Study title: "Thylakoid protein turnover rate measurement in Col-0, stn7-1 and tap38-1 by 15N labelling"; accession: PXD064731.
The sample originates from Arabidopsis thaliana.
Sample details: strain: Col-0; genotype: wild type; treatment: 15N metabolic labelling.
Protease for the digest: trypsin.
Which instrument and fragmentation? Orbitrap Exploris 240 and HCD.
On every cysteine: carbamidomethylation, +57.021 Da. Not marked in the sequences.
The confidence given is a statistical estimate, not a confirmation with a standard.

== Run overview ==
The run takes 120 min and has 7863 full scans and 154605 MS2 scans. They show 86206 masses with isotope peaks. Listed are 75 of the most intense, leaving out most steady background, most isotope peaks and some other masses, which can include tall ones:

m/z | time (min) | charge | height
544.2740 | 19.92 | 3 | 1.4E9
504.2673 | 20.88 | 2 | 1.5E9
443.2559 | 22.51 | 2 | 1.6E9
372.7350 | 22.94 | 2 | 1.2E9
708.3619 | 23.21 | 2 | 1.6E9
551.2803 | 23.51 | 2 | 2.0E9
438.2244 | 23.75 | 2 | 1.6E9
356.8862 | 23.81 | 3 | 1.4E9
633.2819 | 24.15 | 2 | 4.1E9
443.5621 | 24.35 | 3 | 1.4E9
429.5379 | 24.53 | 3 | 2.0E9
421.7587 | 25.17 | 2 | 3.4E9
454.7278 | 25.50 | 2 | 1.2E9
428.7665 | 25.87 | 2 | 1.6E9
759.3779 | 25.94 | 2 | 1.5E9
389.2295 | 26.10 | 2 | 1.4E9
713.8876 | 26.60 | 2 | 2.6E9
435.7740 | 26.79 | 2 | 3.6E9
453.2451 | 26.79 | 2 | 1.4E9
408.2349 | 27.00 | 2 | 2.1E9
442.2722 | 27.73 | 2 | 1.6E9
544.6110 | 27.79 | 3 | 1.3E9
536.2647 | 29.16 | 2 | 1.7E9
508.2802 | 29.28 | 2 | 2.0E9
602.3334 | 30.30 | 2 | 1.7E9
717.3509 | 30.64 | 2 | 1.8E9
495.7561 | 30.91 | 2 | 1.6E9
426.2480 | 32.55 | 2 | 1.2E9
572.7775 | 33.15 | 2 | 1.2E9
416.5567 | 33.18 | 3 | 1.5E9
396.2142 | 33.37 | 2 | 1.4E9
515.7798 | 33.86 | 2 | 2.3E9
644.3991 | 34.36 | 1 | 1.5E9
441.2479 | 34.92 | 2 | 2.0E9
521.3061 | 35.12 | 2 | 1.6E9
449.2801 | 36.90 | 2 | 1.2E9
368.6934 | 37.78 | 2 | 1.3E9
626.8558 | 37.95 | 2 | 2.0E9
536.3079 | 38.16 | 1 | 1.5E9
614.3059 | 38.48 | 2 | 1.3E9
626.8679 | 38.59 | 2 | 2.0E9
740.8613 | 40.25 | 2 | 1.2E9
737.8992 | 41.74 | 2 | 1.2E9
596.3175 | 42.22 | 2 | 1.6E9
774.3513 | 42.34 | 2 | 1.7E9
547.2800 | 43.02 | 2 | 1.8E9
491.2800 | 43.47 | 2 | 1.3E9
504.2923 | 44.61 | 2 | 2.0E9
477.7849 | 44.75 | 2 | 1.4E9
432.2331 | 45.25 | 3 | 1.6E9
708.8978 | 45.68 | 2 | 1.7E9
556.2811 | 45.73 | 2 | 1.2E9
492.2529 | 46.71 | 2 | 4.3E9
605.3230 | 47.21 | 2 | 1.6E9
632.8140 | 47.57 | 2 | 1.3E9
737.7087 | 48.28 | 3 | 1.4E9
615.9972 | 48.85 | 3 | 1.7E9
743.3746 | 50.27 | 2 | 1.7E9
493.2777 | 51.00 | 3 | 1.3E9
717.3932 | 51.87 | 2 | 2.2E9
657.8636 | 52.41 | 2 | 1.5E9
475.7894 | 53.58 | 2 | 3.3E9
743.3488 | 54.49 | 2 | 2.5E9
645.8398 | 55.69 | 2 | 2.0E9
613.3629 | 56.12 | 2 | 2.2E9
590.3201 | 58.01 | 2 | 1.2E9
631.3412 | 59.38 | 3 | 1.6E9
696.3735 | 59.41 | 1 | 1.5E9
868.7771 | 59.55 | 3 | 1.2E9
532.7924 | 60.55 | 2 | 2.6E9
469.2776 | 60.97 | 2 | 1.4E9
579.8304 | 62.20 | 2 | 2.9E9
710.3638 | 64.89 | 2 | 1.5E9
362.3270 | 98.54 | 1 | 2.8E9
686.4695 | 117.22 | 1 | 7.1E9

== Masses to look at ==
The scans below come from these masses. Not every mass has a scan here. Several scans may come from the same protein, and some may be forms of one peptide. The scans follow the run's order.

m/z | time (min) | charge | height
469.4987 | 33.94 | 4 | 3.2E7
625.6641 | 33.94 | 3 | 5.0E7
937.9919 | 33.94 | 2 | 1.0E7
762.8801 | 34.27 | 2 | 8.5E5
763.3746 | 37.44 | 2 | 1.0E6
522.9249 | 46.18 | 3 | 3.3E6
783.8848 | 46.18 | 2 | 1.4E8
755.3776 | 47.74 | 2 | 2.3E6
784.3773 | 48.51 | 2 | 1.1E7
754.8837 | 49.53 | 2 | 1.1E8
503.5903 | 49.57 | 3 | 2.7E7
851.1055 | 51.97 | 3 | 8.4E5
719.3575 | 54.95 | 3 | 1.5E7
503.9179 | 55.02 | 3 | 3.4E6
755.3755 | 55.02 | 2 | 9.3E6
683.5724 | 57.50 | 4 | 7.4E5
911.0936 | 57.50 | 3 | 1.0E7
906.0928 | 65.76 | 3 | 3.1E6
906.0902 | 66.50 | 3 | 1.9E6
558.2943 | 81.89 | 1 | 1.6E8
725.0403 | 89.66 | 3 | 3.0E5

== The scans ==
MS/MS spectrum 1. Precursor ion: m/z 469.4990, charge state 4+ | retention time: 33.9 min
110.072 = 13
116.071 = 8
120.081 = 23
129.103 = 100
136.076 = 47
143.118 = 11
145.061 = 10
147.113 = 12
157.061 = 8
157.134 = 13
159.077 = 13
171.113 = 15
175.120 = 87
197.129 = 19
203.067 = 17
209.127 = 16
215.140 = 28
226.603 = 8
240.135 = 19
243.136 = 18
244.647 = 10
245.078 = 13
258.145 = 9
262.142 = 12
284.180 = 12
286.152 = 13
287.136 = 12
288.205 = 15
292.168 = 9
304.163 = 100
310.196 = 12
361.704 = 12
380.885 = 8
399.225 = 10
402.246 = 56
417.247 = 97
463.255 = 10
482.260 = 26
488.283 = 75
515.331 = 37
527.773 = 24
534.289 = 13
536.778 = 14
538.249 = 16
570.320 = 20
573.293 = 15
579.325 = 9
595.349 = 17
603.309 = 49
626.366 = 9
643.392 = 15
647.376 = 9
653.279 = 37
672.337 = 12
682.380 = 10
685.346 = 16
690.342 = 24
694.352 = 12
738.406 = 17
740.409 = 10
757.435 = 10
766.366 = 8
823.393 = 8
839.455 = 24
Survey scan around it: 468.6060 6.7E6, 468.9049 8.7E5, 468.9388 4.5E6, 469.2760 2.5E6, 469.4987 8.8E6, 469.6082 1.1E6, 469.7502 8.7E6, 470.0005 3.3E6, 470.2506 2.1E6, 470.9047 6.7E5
Assigned peaks: 175.12 y(1) +R, 304.16 y(2) +E, 417.25 y(3) +L, 209.13 y(3)++, 488.28 y(4) +A, 244.65 y(4)++, 603.31 y(5) +D, 690.34 y(6) +S, 243.14 b(2) +EL, 536.78 b(9)++, 694.35 b(12)++ +ISD, 286.15 y(2)-H2O, 287.14 y(2)-NH3, 672.34 y(6)-H2O, 482.26 b(4)-H2O, 595.35 b(5)-H2O, 682.38 b(6)-H2O, 463.26 b(8)-H2O++, 527.77 b(9)-H2O++, 685.35 b(12)-H2O++, 215.14 a(2), 203.07 int SD, 240.14 int KE-H2O, 245.08 int DE, 258.15 int KE
Candidate sequences:
  ELKEISKDEISDALER, near certain, 99%
Source protein: ATP-dependent zinc metalloprotease FTSH 1, chloroplastic (FTSH1, Q39102) (or a close relative)
Probable co-eluting peptide: YKELINQLNIR, 3+, precursor 468.61. Ions: 288.21 y(2), 292.17 b(2), 402.25 y(3), 515.33 y(4), 643.39 y(5), 647.38 b(5), 757.44 y(6)

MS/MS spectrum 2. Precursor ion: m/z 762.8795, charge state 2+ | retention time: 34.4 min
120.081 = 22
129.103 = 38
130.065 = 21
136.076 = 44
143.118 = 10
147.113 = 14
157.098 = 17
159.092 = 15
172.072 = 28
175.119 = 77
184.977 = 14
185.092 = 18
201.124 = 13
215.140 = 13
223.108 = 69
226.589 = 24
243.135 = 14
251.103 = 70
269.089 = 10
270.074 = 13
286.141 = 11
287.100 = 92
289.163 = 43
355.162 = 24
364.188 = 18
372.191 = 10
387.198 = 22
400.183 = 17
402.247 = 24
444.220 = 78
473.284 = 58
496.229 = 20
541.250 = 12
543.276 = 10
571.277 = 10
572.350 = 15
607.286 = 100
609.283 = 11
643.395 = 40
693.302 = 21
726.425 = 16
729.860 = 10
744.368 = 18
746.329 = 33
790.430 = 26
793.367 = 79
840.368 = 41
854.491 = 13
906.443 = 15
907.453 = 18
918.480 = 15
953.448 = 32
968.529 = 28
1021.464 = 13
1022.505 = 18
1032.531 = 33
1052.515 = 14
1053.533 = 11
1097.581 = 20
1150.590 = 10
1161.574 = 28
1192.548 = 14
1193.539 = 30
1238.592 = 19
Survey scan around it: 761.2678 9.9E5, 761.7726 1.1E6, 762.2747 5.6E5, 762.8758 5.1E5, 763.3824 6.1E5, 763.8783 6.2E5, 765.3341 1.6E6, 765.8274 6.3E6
Assigned peaks: 175.12 y(1) +R, 289.16 y(3) +GG, 402.25 y(4) +L, 473.28 y(5) +A, 572.35 y(6) +V, 643.40 y(7) +A, 790.43 y(8) +M[Oxidation], 918.48 y(9) +Q, 1032.53 y(10) +N, 1161.57 y(11) +E, 251.10 b(2) +SY, 364.19 b(3) +L, 726.43 y(8)-CH4SO, 387.20 y(8)-NH3++, 854.49 y(9)-CH4SO, 968.53 y(10)-CH4SO, 223.11 a(2), 136.08 immonium Y
Candidate sequences:
  SYLENQM[Oxidation]AVALGGR, near certain, 99%
Source protein: ATP-dependent zinc metalloprotease FTSH 1, chloroplastic (FTSH1, Q39102) (or a close relative)

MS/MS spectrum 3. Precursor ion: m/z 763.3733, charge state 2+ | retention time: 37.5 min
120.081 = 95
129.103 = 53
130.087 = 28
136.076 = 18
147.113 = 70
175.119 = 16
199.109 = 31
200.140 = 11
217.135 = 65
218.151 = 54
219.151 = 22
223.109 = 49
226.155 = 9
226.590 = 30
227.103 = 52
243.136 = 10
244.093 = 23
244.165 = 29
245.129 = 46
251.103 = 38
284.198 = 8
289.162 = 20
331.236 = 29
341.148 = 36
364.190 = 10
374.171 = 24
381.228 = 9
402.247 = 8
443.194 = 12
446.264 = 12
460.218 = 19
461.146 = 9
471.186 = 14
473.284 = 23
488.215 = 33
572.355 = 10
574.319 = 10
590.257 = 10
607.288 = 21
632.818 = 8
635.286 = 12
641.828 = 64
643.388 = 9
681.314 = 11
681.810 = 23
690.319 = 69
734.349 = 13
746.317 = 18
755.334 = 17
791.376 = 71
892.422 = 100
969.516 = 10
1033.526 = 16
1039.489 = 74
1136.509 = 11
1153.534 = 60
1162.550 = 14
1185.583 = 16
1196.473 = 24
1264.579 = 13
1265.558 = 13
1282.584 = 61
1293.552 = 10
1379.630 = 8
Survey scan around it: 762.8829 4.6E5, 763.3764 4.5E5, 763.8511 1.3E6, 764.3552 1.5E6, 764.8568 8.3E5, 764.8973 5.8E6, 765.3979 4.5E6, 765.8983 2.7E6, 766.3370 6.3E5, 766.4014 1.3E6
Against scan 2, this peptide measures about 0.99 Da heavier. Shared peaks include scan 2's b(2), b(3), y(1), y(3), y(4), y(5), y(6) and y(7). Moved by the same mass: scan 2's y(10) to 1033.53, y(11) to 1162.55.
Assigned peaks: 175.12 y(1) +R, 289.16 y(3) +GG, 402.25 y(4) +L, 473.28 y(5) +A, 572.36 y(6) +V, 643.39 y(7) +A, 1033.53 y(10) +NQ[Deamidated]M[Oxidation], 1162.55 y(11) +E, 251.10 b(2) +SY, 364.19 b(3) +L, 969.52 y(10)-CH4SO, 590.26 b(5)-NH3, 223.11 a(2), 136.08 immonium Y
Candidate sequences:
  SYLENQ[Deamidated]M[Oxidation]AVALGGR, toss-up, 50%
  SYLEN[Deamidated]QM[Oxidation]AVALGGR, toss-up, 40%
The site of the modification is ambiguous.
Source protein: ATP-dependent zinc metalloprotease FTSH 1, chloroplastic (FTSH1, Q39102) (or a close relative)

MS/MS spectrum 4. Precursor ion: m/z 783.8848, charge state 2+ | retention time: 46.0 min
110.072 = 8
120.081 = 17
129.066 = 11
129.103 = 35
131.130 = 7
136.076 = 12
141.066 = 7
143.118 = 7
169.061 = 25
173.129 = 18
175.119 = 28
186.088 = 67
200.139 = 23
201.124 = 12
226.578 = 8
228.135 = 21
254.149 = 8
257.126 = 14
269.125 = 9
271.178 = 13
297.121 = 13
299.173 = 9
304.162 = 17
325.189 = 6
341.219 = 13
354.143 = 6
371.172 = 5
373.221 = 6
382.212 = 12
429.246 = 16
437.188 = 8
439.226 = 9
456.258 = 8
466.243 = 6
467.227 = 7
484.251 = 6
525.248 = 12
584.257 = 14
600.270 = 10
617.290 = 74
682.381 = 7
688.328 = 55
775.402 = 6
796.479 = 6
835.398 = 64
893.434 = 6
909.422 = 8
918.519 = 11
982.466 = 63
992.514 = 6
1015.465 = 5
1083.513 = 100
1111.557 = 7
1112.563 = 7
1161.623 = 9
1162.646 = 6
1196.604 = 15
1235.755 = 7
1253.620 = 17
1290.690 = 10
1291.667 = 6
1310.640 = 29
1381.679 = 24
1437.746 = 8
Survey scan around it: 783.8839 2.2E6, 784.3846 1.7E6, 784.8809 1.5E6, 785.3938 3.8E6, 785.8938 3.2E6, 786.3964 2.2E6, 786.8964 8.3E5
Assigned peaks: 175.12 y(1) +R, 304.16 y(2) +E, 617.29 y(5) +PSE, 688.33 y(6) +A, 835.40 y(7) +F, 982.47 y(8) +F, 1083.51 y(9) +T, 1196.60 y(10) +L, 1253.62 y(11) +G, 1310.64 y(12) +G, 1381.68 y(13) +A, 186.09 b(2) +GQ, 257.13 b(3) +A, 371.17 b(5) +GG, 484.25 b(6) +L, 600.27 y(5)-NH3, 169.06 b(2)-NH3, 297.12 b(4)-NH3, 354.14 b(5)-NH3, 466.24 b(6)-H2O, 467.23 b(6)-NH3, 456.26 a(6), 129.07 int AG, 228.14 int GGL, 299.17 int AGGL, 120.08 immonium F
Candidate sequences:
  GQAGGLTFFAPSEER, near certain, 99%
Source protein: ATP-dependent zinc metalloprotease FTSH 1, chloroplastic (FTSH1, Q39102) (or a close relative)

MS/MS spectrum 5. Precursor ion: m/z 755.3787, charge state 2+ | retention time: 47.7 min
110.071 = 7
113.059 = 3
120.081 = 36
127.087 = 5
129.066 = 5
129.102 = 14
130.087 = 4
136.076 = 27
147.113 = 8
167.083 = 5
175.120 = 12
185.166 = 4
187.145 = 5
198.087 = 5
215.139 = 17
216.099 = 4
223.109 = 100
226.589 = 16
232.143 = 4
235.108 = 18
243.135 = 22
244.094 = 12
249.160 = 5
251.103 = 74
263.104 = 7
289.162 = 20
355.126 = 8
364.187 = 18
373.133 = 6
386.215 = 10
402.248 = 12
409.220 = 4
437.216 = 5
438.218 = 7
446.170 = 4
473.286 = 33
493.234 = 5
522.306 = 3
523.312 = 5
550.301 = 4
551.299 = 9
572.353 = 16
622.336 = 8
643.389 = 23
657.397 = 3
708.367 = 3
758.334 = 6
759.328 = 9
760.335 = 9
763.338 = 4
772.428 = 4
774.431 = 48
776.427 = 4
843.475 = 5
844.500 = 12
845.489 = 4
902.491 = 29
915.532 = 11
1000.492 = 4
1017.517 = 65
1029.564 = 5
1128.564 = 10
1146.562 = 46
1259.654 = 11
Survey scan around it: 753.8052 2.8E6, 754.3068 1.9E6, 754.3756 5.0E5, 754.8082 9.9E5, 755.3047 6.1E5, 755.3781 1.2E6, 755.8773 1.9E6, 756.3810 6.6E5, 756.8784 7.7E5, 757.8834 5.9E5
Against scan 2, the neutral mass is about 15.00 Da lighter. The peaks in common include that scan's b(2), b(3), y(1), y(3), y(4), y(5), y(6) and y(7). Shifted by that mass: scan 2's y(10) to 1017.52, y(11) to 1146.56.
Assigned peaks: 175.12 y(1) +R, 232.14 y(2) +G, 289.16 y(3) +G, 402.25 y(4) +L, 473.29 y(5) +A, 572.35 y(6) +V, 643.39 y(7) +A, 774.43 y(8) +M, 902.49 y(9) +Q, 1017.52 y(10) +N[Deamidated], 1146.56 y(11) +E, 1259.65 y(12) +L, 251.10 b(2) +SY, 364.19 b(3) +L, 493.23 b(4) +E, 1000.49 y(10)-NH3, 223.11 a(2), 215.14 int LE-CO, 216.10 int N[Deamidated]Q-CO, 243.14 int LE, 244.09 int N[Deamidated]Q, 446.17 int N[Deamidated]QMA, 136.08 immonium Y
Candidate sequences:
  SYLEN[Deamidated]QMAVALGGR, near certain, 98%
Source protein: ATP-dependent zinc metalloprotease FTSH 1, chloroplastic (FTSH1, Q39102) (or a close relative)

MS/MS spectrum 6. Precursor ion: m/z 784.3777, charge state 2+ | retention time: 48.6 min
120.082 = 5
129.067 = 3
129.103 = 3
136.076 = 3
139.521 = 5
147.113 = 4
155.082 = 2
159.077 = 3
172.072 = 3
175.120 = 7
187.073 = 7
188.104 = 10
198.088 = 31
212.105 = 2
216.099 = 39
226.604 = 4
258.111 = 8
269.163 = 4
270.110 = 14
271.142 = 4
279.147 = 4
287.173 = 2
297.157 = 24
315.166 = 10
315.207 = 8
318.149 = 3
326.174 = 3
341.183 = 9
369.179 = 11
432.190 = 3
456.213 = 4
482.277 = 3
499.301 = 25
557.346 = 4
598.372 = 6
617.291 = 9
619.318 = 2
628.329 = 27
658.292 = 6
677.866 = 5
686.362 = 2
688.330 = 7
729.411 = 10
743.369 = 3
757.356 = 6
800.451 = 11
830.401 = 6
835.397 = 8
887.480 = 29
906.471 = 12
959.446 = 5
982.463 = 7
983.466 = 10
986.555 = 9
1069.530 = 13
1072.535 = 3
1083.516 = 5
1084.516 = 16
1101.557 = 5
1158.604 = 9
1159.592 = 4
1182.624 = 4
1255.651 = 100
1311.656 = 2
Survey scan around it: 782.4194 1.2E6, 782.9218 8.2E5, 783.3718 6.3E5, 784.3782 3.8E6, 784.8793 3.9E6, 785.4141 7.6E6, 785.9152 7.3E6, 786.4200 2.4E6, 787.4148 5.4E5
Relative to scan 4, this peptide measures about 0.99 Da heavier. Shared peaks include scan 4's y(1), y(5), y(6), y(7), y(8) and y(9). Moved by the same mass: scan 4's b(2) to 187.07, b(3) to 258.11.
Assigned peaks: 175.12 y(1) +R, 617.29 y(5), 688.33 y(6) +A, 835.40 y(7) +F, 982.46 y(8) +F, 1083.52 y(9) +T, 187.07 b(2) +GQ[Deamidated], 258.11 b(3) +A, 159.08 a(2), 120.08 immonium F
Candidate sequences:
  GQ[Deamidated]AGGLTFFAPSEER, very likely, 90%
Source protein: ATP-dependent zinc metalloprotease FTSH 1, chloroplastic (FTSH1, Q39102) (or a close relative)

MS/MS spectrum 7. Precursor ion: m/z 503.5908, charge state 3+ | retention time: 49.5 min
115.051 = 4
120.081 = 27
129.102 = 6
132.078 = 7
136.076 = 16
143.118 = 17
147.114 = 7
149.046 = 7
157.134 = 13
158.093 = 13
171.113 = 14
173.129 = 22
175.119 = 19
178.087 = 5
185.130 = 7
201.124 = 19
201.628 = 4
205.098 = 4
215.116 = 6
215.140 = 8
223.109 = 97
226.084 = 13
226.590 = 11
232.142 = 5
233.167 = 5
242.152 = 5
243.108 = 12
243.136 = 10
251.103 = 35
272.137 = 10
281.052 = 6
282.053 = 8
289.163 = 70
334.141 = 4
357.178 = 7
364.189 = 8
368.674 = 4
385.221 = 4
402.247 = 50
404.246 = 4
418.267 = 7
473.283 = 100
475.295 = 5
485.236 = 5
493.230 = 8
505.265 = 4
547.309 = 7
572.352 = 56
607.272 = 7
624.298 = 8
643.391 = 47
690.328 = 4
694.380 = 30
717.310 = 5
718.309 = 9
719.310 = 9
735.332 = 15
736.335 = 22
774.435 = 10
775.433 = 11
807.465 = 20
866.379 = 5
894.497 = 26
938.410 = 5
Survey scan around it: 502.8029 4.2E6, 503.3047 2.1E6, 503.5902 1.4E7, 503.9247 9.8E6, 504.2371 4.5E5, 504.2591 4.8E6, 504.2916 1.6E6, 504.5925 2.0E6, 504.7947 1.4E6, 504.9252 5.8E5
Against scan 5, the neutral mass is about 0.99 Da lighter. Shared peaks include that scan's y(1), y(2), y(3), y(4), y(5), y(6), y(7) and y(8).
Assigned peaks: 175.12 y(1) +R, 232.14 y(2) +G, 289.16 y(3) +G, 402.25 y(4) +L, 201.63 y(4)++, 473.28 y(5) +A, 572.35 y(6) +V, 643.39 y(7) +A, 774.44 y(8) +M, 251.10 b(2) +SY, 364.19 b(3) +L, 493.23 b(4) +E, 607.27 b(5) +N, 735.33 b(6) +Q, 866.38 b(7) +M, 158.09 y(1)-NH3, 215.12 y(2)-NH3, 272.14 y(3)-NH3, 385.22 y(4)-NH3, 718.31 b(6)-NH3, 223.11 a(2), 115.05 int GG, 143.12 int AV-CO, 157.13 int AL-CO, 171.11 int AV, 185.13 int AL, 215.14 int LE-CO, 242.15 int AVA, 243.11 int NQ, 243.14 int LE, 357.18 int LEN, 485.24 int LENQ, 136.08 immonium Y
Candidate sequences:
  SYLENQMAVALGGR, near certain, 99%
Source protein: ATP-dependent zinc metalloprotease FTSH 1, chloroplastic (FTSH1, Q39102) (or a close relative)

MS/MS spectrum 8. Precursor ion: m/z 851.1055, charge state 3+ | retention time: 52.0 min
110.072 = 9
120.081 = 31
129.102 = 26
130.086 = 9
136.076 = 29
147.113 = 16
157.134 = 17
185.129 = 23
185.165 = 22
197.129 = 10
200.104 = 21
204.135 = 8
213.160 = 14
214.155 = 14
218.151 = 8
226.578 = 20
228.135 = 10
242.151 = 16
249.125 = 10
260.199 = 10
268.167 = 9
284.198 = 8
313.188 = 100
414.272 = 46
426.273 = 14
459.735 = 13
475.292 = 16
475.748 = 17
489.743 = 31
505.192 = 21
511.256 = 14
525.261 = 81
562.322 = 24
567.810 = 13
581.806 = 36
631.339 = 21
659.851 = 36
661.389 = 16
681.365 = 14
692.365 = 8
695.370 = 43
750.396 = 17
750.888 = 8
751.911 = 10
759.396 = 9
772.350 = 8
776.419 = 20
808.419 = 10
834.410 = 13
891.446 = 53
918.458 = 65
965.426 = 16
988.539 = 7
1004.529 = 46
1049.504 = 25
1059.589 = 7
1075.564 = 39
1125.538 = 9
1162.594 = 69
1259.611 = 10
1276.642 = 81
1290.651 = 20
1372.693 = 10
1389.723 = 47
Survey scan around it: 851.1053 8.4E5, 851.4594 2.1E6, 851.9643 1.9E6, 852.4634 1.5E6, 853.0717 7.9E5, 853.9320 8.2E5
Assigned peaks: 147.11 y(1) +K, 218.15 y(2) +A, 414.27 y(4) +PV, 692.37 y(6) +YD, 918.46 y(8) +PE, 459.74 y(8)++, 1290.65 y(12), 213.16 b(2) +LV, 284.20 b(3) +A, 489.74 b(9)++, 525.26 b(10)++ +A, 1162.59 b(11) +L, 581.81 b(11)++, 631.34 b(12)++ +V, 659.85 b(13)++ +G, 1389.72 b(14) +A, 695.37 b(14)++, 751.91 b(15)++ +L, 129.10 y(1)-H2O, 130.09 y(1)-NH3, 1372.69 y(13)-NH3, 808.42 b(16)-H2O++, 185.17 a(2), 197.13 int PV, 228.14 int VGA, 242.15 int GAL, 268.17 int PVA, 505.19 int PEYD, 110.07 immonium H, 136.08 immonium Y
Candidate sequences:
  LVAYHEAGHALVGALMPEYDPVAK, near certain, 99%
Source protein: ATP-dependent zinc metalloprotease FTSH 1, chloroplastic (FTSH1, Q39102) (or a close relative)
Probable co-eluting peptide: IAQLNSAIDDVSSQLK, 2+, precursor 851.46. Ions: 185.13 b(2), 260.20 y(2), 313.19 b(3), 426.27 b(4), 475.29 y(4), 562.32 y(5), 661.39 y(6), 776.42 y(7), 891.45 y(8), 1004.53 y(9), 1075.56 y(10), 1276.64 y(12)

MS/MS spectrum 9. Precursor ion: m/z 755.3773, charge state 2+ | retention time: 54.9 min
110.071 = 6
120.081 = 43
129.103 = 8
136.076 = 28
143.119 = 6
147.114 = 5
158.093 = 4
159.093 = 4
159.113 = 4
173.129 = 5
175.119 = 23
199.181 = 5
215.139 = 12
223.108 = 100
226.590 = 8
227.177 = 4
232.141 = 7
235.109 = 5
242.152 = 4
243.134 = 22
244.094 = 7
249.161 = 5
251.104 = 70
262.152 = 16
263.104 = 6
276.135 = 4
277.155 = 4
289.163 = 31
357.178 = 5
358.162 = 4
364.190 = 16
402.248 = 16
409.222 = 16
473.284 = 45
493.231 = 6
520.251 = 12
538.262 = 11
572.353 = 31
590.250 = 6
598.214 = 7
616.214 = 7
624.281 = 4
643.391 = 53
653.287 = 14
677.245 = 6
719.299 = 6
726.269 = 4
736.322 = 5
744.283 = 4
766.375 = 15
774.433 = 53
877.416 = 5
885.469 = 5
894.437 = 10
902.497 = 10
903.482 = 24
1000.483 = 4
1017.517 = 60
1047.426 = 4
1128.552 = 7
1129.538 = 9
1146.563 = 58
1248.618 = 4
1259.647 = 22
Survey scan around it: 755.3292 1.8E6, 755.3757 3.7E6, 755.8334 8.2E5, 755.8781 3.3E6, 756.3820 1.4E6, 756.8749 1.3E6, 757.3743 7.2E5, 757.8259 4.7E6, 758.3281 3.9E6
Same precursor as scan 5, but 7 min later. A modification may sit on another residue here, which would move the fragments between the two sites. Shared peaks include that scan's y(4), y(5), y(6), y(7), y(8), y(10), y(11) and y(12).
Assigned peaks: 175.12 y(1) +R, 232.14 y(2) +G, 289.16 y(3) +G, 402.25 y(4) +L, 473.28 y(5) +A, 572.35 y(6) +V, 643.39 y(7) +A, 774.43 y(8) +M, 903.48 y(9) +Q[Deamidated], 1017.52 y(10) +N, 1146.56 y(11) +E, 1259.65 y(12) +L, 251.10 b(2) +SY, 364.19 b(3) +L, 493.23 b(4) +E, 736.32 b(6) +NQ[Deamidated], 158.09 y(1)-NH3, 1000.48 y(10)-NH3, 1128.55 y(11)-H2O, 1129.54 y(11)-NH3, 590.25 b(5)-NH3, 223.11 a(2), 215.14 int LE-CO, 242.15 int AVA, 243.13 int LE, 244.09 int EN, 249.16 int YL-CO, 277.16 int YL, 357.18 int LEN, 136.08 immonium Y
Candidate sequences:
  SYLENQ[Deamidated]MAVALGGR, very likely, 90%
  SYLEN[Deamidated]QMAVALGGR, long shot, 5%
The site of the modification is ambiguous.
Source protein: ATP-dependent zinc metalloprotease FTSH 1, chloroplastic (FTSH1, Q39102) (or a close relative)

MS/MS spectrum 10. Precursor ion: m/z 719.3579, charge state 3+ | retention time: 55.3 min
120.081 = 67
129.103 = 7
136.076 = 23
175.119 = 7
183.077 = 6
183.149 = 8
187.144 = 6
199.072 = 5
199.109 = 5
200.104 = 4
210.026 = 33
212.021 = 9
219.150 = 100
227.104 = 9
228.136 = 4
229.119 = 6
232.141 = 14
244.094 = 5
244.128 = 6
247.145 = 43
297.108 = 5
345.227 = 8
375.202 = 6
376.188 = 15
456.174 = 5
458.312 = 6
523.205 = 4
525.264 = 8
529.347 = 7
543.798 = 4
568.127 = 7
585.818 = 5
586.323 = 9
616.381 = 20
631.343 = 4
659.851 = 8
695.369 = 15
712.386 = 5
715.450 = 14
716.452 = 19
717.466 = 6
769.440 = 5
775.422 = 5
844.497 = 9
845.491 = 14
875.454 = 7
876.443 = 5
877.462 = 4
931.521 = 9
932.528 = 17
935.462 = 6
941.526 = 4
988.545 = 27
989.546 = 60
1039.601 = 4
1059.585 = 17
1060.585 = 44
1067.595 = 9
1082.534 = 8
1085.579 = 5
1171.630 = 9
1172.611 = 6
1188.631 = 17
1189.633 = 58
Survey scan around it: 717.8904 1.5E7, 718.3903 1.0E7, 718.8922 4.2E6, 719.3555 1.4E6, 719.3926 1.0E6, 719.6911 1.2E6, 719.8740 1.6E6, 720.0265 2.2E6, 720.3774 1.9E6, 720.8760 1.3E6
Relative to scan 8, this peptide measures about 395.24 Da lighter. The peaks in common include scan 8's b(10)++, b(12)++, b(13)++ and b(14)++. Shifted by that mass: scan 8's y(8) to 523.21 (y(4) here).
Assigned peaks: 297.11 y(2) +YD, 523.21 y(4) +PE, 525.26 b(10)++, 631.34 b(12)++ +LV, 659.85 b(13)++ +G, 695.37 b(14)++ +A, 136.08 immonium Y
Candidate sequences:
  LVAYHEAGHALVGALMPEYD, toss-up, 55%
Source protein: ATP-dependent zinc metalloprotease FTSH 1, chloroplastic (FTSH1, Q39102) (or a close relative), if the peptide is right

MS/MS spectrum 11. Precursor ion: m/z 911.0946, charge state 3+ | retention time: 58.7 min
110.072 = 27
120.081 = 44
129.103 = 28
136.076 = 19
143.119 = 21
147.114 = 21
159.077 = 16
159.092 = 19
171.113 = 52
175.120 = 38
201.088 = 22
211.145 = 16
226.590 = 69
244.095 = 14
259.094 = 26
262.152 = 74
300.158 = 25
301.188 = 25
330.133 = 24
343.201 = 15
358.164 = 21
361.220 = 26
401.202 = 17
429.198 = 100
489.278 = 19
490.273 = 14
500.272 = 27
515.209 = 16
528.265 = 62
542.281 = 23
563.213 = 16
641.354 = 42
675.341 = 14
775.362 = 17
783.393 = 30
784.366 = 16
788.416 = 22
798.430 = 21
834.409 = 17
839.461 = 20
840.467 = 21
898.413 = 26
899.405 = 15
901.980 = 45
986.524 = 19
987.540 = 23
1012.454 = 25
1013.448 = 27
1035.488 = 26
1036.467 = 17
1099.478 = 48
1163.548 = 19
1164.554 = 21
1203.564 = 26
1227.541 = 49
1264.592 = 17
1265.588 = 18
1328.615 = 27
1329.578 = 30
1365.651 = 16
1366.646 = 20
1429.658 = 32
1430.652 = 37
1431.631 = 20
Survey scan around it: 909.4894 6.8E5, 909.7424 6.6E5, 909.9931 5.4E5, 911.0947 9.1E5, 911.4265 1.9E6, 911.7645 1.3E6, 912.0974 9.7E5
Assigned peaks: 175.12 y(1) +R, 262.15 y(2) +S, 361.22 y(3) +V, 489.28 y(4) +Q, 783.39 y(6) +FM[Oxidation], 898.41 y(7) +D, 1012.45 y(8) +N, 1099.48 y(9) +S, 1227.54 y(11) +GA, 1328.62 y(12) +T, 1429.66 y(13) +T, 171.11 b(2) +VA, 300.16 b(3) +E, 429.20 b(4) +E, 528.27 b(5) +V, 641.35 b(6) +I, 788.42 b(7) +F, 1203.56 b(11), 834.41 y(7)-CH4SO, 1035.49 y(9)-CH4SO, 1163.55 y(11)-CH4SO, 1264.59 y(12)-CH4SO, 1365.65 y(13)-CH4SO, 143.12 a(2), 401.20 a(4), 500.27 a(5), 159.08 int TG, 201.09 int AE, 244.10 int EN, 259.09 int EE, 330.13 int AEE, 358.16 int EEV, 120.08 immonium F, 1164.55 y(11)-CH4SO M+1, 1265.59 y(12)-CH4SO M+1, 1366.65 y(13)-CH4SO M+1, 1430.65 y(13) M+1
Candidate sequences:
  VAEEVIFGDENVTTGASNDFM[Oxidation]QVSR, near certain, 99%
Source protein: ATP-dependent zinc metalloprotease FTSH 1, chloroplastic (FTSH1, Q39102) (or a close relative)

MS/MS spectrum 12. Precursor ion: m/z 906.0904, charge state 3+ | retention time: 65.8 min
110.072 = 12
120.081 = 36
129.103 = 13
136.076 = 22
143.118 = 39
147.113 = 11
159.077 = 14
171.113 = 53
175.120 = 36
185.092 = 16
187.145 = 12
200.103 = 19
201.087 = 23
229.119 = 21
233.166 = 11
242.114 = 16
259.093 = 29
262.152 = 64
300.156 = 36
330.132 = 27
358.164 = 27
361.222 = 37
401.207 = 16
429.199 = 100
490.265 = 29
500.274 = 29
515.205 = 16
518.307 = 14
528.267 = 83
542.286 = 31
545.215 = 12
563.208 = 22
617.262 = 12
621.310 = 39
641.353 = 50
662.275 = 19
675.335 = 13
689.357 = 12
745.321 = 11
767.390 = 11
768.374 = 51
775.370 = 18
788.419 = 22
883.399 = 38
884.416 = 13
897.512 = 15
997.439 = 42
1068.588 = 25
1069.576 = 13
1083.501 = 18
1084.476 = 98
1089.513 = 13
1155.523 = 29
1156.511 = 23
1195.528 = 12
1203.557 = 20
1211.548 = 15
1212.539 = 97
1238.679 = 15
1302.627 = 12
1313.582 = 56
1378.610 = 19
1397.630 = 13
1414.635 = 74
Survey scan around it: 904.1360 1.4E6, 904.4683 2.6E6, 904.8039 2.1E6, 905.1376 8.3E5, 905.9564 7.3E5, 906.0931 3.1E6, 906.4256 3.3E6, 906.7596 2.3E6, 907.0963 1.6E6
Compared with scan 11, this peptide measures about 15.01 Da lighter. Recurring here: that scan's b(4), b(5), b(6), b(7), b(11), y(1), y(2) and y(3). Moved by the same mass: that scan's y(6) to 768.37, y(7) to 883.40, y(8) to 997.44, y(9) to 1084.48, y(11) to 1212.54.
Assigned peaks: 175.12 y(1) +R, 262.15 y(2) +S, 361.22 y(3) +V, 490.27 y(4) +Q[Deamidated], 621.31 y(5) +M, 768.37 y(6) +F, 883.40 y(7) +D, 997.44 y(8) +N, 1084.48 y(9) +S, 1155.52 y(10) +A, 1212.54 y(11) +G, 1313.58 y(12) +T, 1414.64 y(13) +T, 171.11 b(2) +VA, 300.16 b(3) +E, 429.20 b(4) +E, 528.27 b(5) +V, 641.35 b(6) +I, 788.42 b(7) +F, 1089.51 b(10) +GDE, 1203.56 b(11) +N, 1302.63 b(12) +V, 143.12 a(2), 401.21 a(4), 500.27 a(5), 159.08 int TG, 201.09 int AE, 229.12 int EV, 259.09 int EE, 330.13 int AEE, 358.16 int EEV, 120.08 immonium F
Candidate sequences:
  VAEEVIFGDENVTTGASNDFMQ[Deamidated]VSR, near certain, 99%
Source protein: ATP-dependent zinc metalloprotease FTSH 1, chloroplastic (FTSH1, Q39102) (or a close relative)

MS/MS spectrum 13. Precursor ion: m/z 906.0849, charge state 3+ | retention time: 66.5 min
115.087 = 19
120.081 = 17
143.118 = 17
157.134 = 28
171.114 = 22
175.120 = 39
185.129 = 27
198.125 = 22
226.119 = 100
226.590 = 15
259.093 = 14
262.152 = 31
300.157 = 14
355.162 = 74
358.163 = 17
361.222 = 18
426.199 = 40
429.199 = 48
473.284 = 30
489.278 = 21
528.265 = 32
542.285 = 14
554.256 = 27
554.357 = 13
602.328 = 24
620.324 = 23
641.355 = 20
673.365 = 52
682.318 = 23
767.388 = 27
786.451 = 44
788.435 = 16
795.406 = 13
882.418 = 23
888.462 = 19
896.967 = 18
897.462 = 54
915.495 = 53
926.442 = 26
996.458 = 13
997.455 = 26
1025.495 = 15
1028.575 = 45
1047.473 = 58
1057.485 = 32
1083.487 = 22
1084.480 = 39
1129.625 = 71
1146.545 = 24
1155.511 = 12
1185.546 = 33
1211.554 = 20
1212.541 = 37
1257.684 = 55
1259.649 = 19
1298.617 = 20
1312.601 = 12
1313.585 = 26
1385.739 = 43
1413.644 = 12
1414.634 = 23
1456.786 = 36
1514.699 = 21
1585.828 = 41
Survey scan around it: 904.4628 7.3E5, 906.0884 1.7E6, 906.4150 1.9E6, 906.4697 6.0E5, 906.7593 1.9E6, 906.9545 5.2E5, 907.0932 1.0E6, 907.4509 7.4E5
Same precursor as scan 12. A modification may sit on another residue here, which would move the fragments between the two sites. Shared peaks include that scan's y(2), y(3), y(8), y(9), y(10), y(11), y(12) and y(13).
Assigned peaks: 175.12 y(1) +R, 262.15 y(2) +S, 361.22 y(3) +V, 489.28 y(4) +Q, 620.32 y(5) +M, 767.39 y(6) +F, 882.42 y(7) +D, 997.46 y(8) +N[Deamidated], 1084.48 y(9) +S, 1155.51 y(10) +A, 1212.54 y(11) +G, 1313.59 y(12) +T, 1414.63 y(13) +T, 171.11 b(2) +VA, 300.16 b(3) +E, 429.20 b(4) +E, 528.27 b(5) +V, 641.36 b(6) +I, 1185.55 b(11)-H2O, 143.12 a(2), 358.16 int EEV, 120.08 immonium F
Candidate sequences:
  VAEEVIFGDENVTTGASN[Deamidated]DFMQVSR, very likely, 95%
Source protein: ATP-dependent zinc metalloprotease FTSH 1, chloroplastic (FTSH1, Q39102) (or a close relative)

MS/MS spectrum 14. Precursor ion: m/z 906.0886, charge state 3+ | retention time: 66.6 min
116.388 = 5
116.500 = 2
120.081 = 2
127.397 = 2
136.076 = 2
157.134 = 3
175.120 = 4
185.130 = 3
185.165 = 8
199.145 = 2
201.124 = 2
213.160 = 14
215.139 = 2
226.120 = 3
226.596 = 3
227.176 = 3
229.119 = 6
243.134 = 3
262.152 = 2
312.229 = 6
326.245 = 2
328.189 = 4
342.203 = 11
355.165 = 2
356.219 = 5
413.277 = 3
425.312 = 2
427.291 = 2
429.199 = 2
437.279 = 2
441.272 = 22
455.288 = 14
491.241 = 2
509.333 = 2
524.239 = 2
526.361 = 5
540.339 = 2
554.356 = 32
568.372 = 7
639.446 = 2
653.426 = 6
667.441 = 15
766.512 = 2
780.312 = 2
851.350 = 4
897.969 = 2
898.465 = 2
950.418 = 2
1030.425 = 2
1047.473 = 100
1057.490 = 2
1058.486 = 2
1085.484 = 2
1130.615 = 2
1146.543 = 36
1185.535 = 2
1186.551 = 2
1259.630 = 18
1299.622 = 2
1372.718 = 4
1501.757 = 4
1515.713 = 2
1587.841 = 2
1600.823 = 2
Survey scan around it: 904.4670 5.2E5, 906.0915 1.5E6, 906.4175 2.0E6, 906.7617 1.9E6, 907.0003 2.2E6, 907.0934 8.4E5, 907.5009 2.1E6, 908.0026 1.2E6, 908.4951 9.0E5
Assigned peaks: 175.12 y(1) +R, 262.15 y(2) +S, 429.20 b(4), 1185.54 b(11)-H2O, 120.08 immonium F
Candidate sequences:
  VAEEVIFGDENVTTGASNDFMQ[Deamidated]VSR, long shot, 15%
  VAEEVIFGDENVTTGASN[Deamidated]DFMQVSR, long shot, 10%
  VAEEVIFGDEN[Deamidated]VTTGASNDFMQVSR, long shot, 10%
The site of the modification is ambiguous.
Source protein: ATP-dependent zinc metalloprotease FTSH 1, chloroplastic (FTSH1, Q39102) (or a close relative), if the peptide is right

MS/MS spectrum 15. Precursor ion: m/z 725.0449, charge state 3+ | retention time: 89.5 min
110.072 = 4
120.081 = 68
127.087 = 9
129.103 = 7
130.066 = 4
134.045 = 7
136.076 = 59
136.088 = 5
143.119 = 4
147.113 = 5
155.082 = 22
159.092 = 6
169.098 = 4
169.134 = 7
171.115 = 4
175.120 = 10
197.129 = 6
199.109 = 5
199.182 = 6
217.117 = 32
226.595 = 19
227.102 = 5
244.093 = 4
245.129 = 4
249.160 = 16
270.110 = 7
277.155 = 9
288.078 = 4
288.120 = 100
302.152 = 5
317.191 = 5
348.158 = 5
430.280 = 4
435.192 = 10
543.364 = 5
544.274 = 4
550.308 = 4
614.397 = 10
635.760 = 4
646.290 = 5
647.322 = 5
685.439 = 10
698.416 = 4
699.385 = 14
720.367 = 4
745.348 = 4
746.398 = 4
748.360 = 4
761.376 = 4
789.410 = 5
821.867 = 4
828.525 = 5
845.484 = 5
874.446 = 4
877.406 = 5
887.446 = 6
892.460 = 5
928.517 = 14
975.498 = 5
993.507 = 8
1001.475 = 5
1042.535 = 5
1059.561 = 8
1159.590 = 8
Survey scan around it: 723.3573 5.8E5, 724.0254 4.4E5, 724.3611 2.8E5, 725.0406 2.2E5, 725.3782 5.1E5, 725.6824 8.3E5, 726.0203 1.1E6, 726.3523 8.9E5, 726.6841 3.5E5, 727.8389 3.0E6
Assigned peaks: 175.12 y(1) +R, 317.19 y(3) +AA, 430.28 y(4) +L, 543.36 y(5) +I, 614.40 y(6) +A, 685.44 y(7) +A, 928.52 y(9) +NE, 1059.56 y(10) +M, 155.08 b(2) +PG, 302.15 b(3) +F, 646.29 b(7), 1001.48 b(10) +LQN, 1042.54 y(10)-NH3, 127.09 a(2), 244.09 int GAD, 120.08 immonium F
Candidate sequences:
  PGFTGADLQNLMNEAAILAAR, near certain, 99%
Source protein: ATP-dependent zinc metalloprotease FTSH 1, chloroplastic (FTSH1, Q39102) (or a close relative)

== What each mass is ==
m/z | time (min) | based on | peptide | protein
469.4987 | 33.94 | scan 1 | ELKEISKDEISDALER | FTSH1 (or a close relative)
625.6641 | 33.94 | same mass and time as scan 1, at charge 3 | ELKEISKDEISDALER | FTSH1 (or a close relative)
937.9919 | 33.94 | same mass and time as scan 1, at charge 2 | ELKEISKDEISDALER | FTSH1 (or a close relative)
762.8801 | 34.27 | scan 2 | SYLENQM[Oxidation]AVALGGR | FTSH1 (or a close relative)
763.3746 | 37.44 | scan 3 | SYLENQ[Deamidated]M[Oxidation]AVALGGR (site uncertain) | FTSH1 (or a close relative)
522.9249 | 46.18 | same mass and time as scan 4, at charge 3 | GQAGGLTFFAPSEER | FTSH1 (or a close relative)
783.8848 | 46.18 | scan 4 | GQAGGLTFFAPSEER | FTSH1 (or a close relative)
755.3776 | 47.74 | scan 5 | SYLEN[Deamidated]QMAVALGGR | FTSH1 (or a close relative)
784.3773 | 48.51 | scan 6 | GQ[Deamidated]AGGLTFFAPSEER | FTSH1 (or a close relative)
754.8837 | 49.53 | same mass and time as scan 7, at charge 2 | SYLENQMAVALGGR | FTSH1 (or a close relative)
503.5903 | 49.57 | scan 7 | SYLENQMAVALGGR | FTSH1 (or a close relative)
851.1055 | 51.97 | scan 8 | LVAYHEAGHALVGALMPEYDPVAK | FTSH1 (or a close relative)
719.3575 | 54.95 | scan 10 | LVAYHEAGHALVGALMPEYD (uncertain) | FTSH1 (or a close relative), if the peptide is right
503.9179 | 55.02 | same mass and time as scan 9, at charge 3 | SYLENQ[Deamidated]MAVALGGR (site uncertain) | FTSH1 (or a close relative)
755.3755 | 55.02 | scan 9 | SYLENQ[Deamidated]MAVALGGR (site uncertain) | FTSH1 (or a close relative)
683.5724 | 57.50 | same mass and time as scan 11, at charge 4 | VAEEVIFGDENVTTGASNDFM[Oxidation]QVSR | FTSH1 (or a close relative)
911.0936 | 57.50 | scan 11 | VAEEVIFGDENVTTGASNDFM[Oxidation]QVSR | FTSH1 (or a close relative)
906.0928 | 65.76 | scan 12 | VAEEVIFGDENVTTGASNDFMQ[Deamidated]VSR | FTSH1 (or a close relative)
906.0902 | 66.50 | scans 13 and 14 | VAEEVIFGDENVTTGASN[Deamidated]DFMQVSR | FTSH1 (or a close relative)
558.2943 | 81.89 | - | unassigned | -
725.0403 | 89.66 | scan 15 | PGFTGADLQNLMNEAAILAAR | FTSH1 (or a close relative)

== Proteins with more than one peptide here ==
- Scans 1, 2, 3, 4, 5, 6, 7, 8, 9, 11, 12, 13 and 15: 6 peptides of ATP-dependent zinc metalloprotease FTSH 1, chloroplastic (FTSH1, Q39102). These scans cover residues 464-484, 486-501, 520-543, 550-564 and 573-611 of its 716 residues. Each could also come from a close relative. Scans 10 and 14 may belong here too.